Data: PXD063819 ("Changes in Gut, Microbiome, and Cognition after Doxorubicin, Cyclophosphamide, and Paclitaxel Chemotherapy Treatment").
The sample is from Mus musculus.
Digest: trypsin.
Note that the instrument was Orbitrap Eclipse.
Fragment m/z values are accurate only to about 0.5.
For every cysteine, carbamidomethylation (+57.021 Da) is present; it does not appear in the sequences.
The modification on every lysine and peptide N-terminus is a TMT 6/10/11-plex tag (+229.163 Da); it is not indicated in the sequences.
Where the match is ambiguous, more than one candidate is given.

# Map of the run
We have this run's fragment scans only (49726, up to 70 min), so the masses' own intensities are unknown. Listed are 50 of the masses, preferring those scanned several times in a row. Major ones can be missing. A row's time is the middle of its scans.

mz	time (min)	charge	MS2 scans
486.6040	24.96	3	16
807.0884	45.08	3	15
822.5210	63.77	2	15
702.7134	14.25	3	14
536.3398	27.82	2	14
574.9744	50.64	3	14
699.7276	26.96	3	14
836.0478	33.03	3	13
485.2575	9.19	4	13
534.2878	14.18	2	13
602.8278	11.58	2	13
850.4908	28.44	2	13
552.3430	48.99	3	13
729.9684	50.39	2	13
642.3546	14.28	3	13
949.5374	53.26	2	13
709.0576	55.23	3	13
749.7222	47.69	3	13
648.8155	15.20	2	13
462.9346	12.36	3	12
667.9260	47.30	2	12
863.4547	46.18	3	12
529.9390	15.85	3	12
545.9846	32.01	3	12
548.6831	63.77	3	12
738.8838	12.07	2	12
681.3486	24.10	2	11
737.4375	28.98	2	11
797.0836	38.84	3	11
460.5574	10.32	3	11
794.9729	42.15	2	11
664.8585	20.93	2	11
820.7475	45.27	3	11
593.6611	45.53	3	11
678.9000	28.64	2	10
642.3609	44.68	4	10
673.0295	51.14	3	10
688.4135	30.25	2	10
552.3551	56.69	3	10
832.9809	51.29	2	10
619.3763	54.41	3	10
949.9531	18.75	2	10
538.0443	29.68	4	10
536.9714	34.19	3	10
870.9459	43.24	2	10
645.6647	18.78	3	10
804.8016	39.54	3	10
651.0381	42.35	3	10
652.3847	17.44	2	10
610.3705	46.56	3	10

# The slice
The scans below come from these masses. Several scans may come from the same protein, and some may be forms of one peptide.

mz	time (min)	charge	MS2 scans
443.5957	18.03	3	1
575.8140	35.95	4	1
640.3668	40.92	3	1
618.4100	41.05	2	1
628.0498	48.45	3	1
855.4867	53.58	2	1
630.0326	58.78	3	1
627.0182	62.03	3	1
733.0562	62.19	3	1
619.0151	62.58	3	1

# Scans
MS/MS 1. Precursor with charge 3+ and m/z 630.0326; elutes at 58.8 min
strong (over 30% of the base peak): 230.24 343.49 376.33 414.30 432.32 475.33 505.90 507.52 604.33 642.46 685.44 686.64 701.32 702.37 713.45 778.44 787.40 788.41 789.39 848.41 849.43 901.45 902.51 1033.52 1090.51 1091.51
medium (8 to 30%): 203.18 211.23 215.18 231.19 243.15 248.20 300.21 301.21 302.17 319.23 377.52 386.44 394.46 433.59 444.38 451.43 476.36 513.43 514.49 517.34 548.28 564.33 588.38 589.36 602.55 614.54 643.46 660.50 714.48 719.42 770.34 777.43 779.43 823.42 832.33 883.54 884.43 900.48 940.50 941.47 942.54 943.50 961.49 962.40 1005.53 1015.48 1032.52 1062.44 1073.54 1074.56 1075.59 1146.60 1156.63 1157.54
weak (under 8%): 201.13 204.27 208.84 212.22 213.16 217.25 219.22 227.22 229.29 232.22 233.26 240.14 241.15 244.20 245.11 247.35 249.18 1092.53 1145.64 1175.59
Likeliest peptide: DSPGDFLELPIVK
Posterior probability: 99%
Source protein: Nuclear pore complex protein Nup98-Nup96 (Nup98, Q6PFD9)
Interpreted peaks: y1 (376.33), b2 (432.32), y2 (475.33), y2 13C (476.36), y3 (588.38), b9^2+ (602.55), y4 (685.44), b5 (701.32), b5 13C (702.37), b6 (848.41), b6 13C (849.43), b7 (961.49), b7 13C (962.40), b8 (1090.51)

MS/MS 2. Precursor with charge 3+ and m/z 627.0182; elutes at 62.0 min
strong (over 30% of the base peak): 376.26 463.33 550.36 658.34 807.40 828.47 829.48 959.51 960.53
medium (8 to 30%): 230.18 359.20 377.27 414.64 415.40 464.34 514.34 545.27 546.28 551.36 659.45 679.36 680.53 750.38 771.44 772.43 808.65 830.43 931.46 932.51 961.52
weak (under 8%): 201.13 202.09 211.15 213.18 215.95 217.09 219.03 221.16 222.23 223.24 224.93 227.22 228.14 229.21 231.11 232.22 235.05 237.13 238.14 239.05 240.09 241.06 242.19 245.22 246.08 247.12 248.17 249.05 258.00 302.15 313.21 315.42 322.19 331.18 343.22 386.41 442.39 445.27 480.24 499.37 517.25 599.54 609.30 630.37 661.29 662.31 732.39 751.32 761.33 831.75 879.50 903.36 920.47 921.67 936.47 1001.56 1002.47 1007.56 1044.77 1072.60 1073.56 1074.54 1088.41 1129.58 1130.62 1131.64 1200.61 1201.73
Likeliest peptide: EWLLGMLGAESSK
Posterior probability: 99%
Source protein: DNA topoisomerase 2-alpha (Top2a, Q01320)
Interpreted peaks: a1 (331.18), b1 (359.20), y1 (376.26), y1 13C (377.27), y2-H2O (445.27), y2 (463.33), y2 13C (464.34), b6^2+ (480.24), b2 (545.27), y3 (550.36), y3 13C (551.36), a3 (630.37), b3 (658.34), b3 13C (659.45), y4-H2O (661.29), y4 (679.36), y5-H2O (732.39), y5 (750.38), y5 13C (751.32), b4 (771.44), b4 13C (772.43), y6 (807.40), b5 (828.47), b5 13C (829.48), y7 (920.47), b6 (959.51), b6 13C (960.53), b7 (1072.60), b7 13C (1073.56), b8 (1129.58), b8 13C (1130.62), b9 (1200.61)

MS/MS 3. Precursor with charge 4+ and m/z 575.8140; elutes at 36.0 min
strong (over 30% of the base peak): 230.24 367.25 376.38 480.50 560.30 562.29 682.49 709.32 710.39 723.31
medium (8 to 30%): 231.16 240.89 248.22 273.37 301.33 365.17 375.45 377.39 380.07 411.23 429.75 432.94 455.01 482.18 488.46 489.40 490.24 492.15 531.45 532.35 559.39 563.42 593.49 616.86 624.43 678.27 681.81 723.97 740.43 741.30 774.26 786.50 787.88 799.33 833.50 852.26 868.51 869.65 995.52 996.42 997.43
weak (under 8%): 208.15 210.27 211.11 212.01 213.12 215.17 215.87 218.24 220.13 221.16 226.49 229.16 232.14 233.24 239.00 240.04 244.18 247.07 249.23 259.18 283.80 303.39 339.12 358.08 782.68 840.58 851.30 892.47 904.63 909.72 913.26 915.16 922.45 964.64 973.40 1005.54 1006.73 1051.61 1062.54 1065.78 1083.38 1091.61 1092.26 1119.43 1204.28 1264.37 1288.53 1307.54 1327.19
Likeliest peptide: HILFQHGGQDTQFWK
Posterior probability: 99%
Source protein: F-box only protein 6 (Fbxo6, Q9QZN4)
Interpreted peaks: b2^2+ (240.89), b1 (367.25), y1 (376.38), y1 13C (377.39), b2 (480.50), b8^2+ (560.30), y2 (562.29), y2 13C (563.42), b3 (593.49), b9^2+ (624.43), b10^2+ (681.81), y3 (709.32), b11-H2O^2+ (723.31), b4 (740.43), b5 (868.51), b6 (1005.54), b7 (1062.54)

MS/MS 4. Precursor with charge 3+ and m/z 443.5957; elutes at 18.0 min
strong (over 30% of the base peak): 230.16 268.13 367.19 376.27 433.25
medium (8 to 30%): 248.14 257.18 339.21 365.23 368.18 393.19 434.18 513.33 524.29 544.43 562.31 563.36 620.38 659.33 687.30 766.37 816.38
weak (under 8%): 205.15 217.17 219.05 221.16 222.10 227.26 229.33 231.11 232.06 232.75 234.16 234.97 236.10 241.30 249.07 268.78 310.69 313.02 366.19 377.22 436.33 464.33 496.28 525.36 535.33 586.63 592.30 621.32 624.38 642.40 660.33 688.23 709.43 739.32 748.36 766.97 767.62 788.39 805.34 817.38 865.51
Likeliest peptide: HPVGFEGK
Posterior probability: 99%
Source protein: Dimethylaniline monooxygenase [N-oxide-forming] 2 (Fmo2, Q8K2I3)
Interpreted peaks: b4^2+ (310.69), a1 (339.21), b1 (367.19), b1 13C (368.18), y1 (376.27), y1 13C (377.22), y2 (433.25), y2 13C (434.18), a2 (436.33), b2 (464.33), a3 (535.33), y3 (562.31), b4 (620.38), b4 13C (621.32), y4 (709.43), y5 (766.37), y6 (865.51)

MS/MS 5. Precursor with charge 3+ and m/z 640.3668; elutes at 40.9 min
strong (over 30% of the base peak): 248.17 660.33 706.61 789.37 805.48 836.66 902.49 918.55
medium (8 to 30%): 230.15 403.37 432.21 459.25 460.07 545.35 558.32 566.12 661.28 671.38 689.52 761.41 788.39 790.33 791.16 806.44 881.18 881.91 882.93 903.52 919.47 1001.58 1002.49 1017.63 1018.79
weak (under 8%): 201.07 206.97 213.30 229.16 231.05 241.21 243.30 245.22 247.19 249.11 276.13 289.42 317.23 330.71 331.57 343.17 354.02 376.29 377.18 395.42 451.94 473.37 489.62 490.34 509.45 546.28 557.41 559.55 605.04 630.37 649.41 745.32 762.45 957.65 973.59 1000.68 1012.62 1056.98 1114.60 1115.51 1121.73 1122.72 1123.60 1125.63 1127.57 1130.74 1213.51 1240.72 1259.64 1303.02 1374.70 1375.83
Likeliest peptide: NVSAAVMVLM[+15.9949]APGGK
Posterior probability: 90%
Lower-ranked matches: NVSAAVM[+15.9949]VLMAPGGK 10%
The site of the modification is ambiguous.
Source protein: Dynein, axonemal, heavy chain 9 (Dnah9, B1AR51)
Interpreted peaks, assuming the first: y1 (376.29), y6^2+ (403.37), b7^2+ (451.94), y3-NH3 (473.37), y3 (490.34), y8^2+ (509.45), b9^2+ (558.32), y11^2+ (660.33), b12-H2O^2+ (706.61), y6-NH3 or y14^2+ (788.39), y6 (805.48), y6 13C (806.44), b7 (902.49), b7 13C (903.52), y7 (918.55), y7 13C (919.47), b8 (1001.58), b8 13C (1002.49), y8 (1017.63), y8 13C (1018.79), b9 (1114.60), b9 13C (1115.51)

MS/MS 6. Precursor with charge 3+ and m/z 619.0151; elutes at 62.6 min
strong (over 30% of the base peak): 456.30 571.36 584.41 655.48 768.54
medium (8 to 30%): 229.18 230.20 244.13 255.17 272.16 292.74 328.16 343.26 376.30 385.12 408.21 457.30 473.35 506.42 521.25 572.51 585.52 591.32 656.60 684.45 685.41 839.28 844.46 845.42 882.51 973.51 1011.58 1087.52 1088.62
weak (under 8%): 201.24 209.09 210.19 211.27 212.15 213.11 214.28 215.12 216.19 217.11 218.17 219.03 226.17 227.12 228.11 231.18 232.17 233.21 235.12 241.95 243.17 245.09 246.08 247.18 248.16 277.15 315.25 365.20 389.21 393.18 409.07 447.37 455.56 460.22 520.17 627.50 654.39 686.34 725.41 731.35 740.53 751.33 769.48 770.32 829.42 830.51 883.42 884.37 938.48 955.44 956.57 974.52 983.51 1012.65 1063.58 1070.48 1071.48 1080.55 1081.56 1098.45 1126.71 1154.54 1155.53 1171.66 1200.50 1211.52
Likeliest peptide: IIQALNECLDALPR
Posterior probability: 99%
Source protein: Sedoheptulokinase (Shpk, Q9D5J6)
Interpreted peaks: y2-NH3 (255.17), y2 (272.16), b3^2+ (292.74), a1 (315.25), b1 (343.26), y4 or b2 (456.30), b7^2+ (506.42), y5 (571.36), y5 13C (572.51), b3 (584.41), b3 13C (585.52), b4 (655.48), b4 13C (656.60), y6 (684.45), y6 13C (685.41), a5 (740.53), b5 (768.54), b5 13C (769.48), y7 (844.46), y7 13C (845.42), b6 (882.51), b6 13C (883.42), y8-H2O (955.44), y8-H2O 13C (956.57), y8 (973.51), y8 13C (974.52), b7 (1011.58), b7 13C (1012.65), y9-NH3 (1070.48), y9-NH3 13C (1071.48), y9 (1087.52), y9 13C (1088.62), b8 (1171.66)

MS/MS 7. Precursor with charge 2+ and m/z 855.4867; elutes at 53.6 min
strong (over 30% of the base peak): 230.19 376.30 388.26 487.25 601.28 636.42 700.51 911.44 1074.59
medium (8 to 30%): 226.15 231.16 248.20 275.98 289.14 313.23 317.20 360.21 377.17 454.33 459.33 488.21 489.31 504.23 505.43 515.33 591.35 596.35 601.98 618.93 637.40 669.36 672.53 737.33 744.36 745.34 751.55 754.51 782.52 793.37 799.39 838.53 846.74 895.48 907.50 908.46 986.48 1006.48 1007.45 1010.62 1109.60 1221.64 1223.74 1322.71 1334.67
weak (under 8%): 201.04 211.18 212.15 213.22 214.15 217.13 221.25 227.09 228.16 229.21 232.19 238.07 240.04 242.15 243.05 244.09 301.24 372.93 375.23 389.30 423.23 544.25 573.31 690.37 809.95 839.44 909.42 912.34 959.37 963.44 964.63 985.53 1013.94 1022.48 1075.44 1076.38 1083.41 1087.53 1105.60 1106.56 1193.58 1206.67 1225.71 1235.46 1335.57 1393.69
Likeliest peptide: SAVNVVCDFLK
Posterior probability: 99%
Source protein: 2'-5'-oligoadenylate synthase 1A (Oas1a, P11928)
Interpreted peaks: a1 (289.14), b1 (317.20), a2 (360.21), y1 (376.30), y1 13C (377.17), b2 (388.26), b2 13C (389.30), a3 (459.33), b3 (487.25), b3 13C (488.21), y2 (489.31), a4 (573.31), b4 (601.28), y3 (636.42), y3 13C (637.40), b5 (700.51), y4 (751.55), b6-NH3 (782.52), b6 (799.39), precursor-H2O^2+ (846.74), y5 (911.44), y5 13C (912.34), b7 (959.37), y6 (1010.62), b8 (1074.59), b8 13C (1075.44), y7 (1109.60), a9 (1193.58), y8-NH3 (1206.67), b9 (1221.64), y8 (1223.74), y9 (1322.71), b10 (1334.67), b10 13C (1335.57), y10 (1393.69)

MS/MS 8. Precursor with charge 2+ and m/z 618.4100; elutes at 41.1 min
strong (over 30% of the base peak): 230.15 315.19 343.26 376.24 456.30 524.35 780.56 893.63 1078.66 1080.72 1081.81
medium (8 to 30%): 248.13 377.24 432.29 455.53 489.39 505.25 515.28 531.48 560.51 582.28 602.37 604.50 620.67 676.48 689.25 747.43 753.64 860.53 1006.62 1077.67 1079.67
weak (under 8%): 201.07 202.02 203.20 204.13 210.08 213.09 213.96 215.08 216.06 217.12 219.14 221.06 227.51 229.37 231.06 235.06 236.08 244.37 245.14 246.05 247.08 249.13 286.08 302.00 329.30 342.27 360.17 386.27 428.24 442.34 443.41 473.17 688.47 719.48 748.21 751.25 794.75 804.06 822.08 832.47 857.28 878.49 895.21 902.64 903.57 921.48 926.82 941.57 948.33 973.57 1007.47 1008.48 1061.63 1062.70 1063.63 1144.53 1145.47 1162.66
Likeliest peptide: LLYGAIK
Posterior probability: 99%
Source protein: Dimethylaniline monooxygenase [N-oxide-forming] 2 (Fmo2, Q8K2I3)
Interpreted peaks: a1 (315.19), b1 (343.26), y1 (376.24), y1 13C (377.24), b2 (456.30), y2 (489.39), y3 (560.51), b3-NH3 (602.37), b4 (676.48), a5 (719.48), b5 (747.43), y5 (780.56), b6 (860.53), y6 (893.63)

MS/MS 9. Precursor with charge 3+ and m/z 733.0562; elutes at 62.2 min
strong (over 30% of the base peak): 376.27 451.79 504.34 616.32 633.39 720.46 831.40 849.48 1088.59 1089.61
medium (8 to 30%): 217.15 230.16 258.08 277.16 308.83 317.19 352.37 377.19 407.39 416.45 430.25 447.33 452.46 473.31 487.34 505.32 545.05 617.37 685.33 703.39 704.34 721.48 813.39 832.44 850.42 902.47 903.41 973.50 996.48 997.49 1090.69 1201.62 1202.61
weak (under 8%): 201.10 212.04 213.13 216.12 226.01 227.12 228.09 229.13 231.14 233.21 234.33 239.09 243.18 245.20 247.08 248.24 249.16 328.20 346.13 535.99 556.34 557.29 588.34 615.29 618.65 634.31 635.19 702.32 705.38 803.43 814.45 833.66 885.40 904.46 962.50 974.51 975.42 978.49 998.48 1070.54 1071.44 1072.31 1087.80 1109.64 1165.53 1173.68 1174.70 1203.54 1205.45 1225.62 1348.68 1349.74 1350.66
Likeliest peptide: SLWSQAADLFESEGAK
Posterior probability: 99%
Source protein: Glutamyl-tRNA(Gln) amidotransferase subunit A, mitochondrial (Qrsl1, Q9CZN8)
Interpreted peaks: b1 (317.19), b4^2+ (352.37), y1 (376.27), y1 13C (377.19), b5^2+ or y6-H2O^2+ (416.45), b2 (430.25), y2 (447.33), b6^2+ (451.79), y3-NH3 or b7^2+ (487.34), y3 (504.34), y3 13C (505.32), b8^2+ (545.05), a3 (588.34), y4-H2O (615.29), b3 (616.32), b3 13C (617.37), y4 (633.39), y4 13C (634.31), b4-H2O (685.33), y5-H2O (702.32), b4 (703.39), b4 13C (704.34), y5 (720.46), y5 13C (721.48), a5 (803.43), b5-H2O (813.39), b5 (831.40), y6 (849.48), y6 13C (850.42), b6-NH3 (885.40), b6 (902.47), b6 13C (903.41), b7 (973.50), b7 13C (974.51), y7-H2O (978.49), y7 (996.48), y7 13C (997.49), b8 (1088.59), b8 13C (1089.61), y8 (1109.64), b9 (1201.62), b9 13C (1202.61), b10 (1348.68)

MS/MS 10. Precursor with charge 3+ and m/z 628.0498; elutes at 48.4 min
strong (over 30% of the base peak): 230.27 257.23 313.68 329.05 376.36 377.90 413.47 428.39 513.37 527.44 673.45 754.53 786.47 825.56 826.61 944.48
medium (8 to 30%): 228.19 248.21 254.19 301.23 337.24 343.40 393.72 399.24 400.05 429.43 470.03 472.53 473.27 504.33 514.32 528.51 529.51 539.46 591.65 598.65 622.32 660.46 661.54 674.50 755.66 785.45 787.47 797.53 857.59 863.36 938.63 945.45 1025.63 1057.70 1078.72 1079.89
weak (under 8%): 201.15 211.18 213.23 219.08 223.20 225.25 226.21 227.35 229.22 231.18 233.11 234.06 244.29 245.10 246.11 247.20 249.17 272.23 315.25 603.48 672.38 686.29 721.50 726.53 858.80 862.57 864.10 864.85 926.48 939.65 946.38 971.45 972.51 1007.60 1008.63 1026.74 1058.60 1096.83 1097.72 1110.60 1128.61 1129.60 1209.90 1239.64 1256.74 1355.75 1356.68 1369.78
Likeliest peptide: VVVVQAISALCHK
Posterior probability: 99%
Source protein: Coatomer subunit gamma-2 (Copg2, Q9QXK3)
Interpreted peaks: y2^2+ (257.23), a1 (301.23), y3^2+ (337.24), y1 (376.36), b5^2+ (377.90), y4^2+ (393.72), b6^2+ (413.47), b2 (428.39), b2 13C (429.43), b7^2+ (470.03), b8-H2O^2+ (504.33), y2 (513.37), y2 13C (514.32), b3 (527.44), b3 13C (528.51), y7^2+ (529.51), precursor-H2O^3+ (622.32), y3 (673.45), y3 13C (674.50), a5 (726.53), b5 (754.53), b5 13C (755.66), y4 (786.47), y4 13C (787.47), b6 (825.56), b6 13C (826.61), y5 (857.59), b7 (938.63), b7 13C (939.65), y6 (944.48), y6 13C (945.45), b8 (1025.63), b8 13C (1026.74), y7 (1057.70), y7 13C (1058.60), b9-H2O (1078.72), b9-H2O 13C (1079.89), b9 (1096.83), y8 (1128.61), y8 13C (1129.60), b10 (1209.90), y9 (1256.74), y10 (1355.75), b11 (1369.78)

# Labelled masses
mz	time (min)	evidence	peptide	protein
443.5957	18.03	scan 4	HPVGFEGK	Fmo2
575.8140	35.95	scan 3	HILFQHGGQDTQFWK	Fbxo6
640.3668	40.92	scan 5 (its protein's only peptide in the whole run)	NVSAAVMVLM[+15.9949]APGGK (site uncertain)	Dnah9 (rests on one peptide)
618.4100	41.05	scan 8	LLYGAIK	Fmo2
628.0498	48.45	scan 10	VVVVQAISALCHK	Copg2
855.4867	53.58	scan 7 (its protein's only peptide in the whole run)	SAVNVVCDFLK	Oas1a (rests on one peptide)
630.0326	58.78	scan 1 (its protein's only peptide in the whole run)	DSPGDFLELPIVK	Nup98 (rests on one peptide)
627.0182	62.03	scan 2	EWLLGMLGAESSK	Top2a
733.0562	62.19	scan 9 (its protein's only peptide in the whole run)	SLWSQAADLFESEGAK	Qrsl1 (rests on one peptide)
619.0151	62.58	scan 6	IIQALNECLDALPR	Shpk

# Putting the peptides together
- Scans 4 and 8: 2 peptides of Dimethylaniline monooxygenase [N-oxide-forming] 2 (Fmo2, Q8K2I3). These scans cover residues 178-185 and 292-298 of its 535 residues.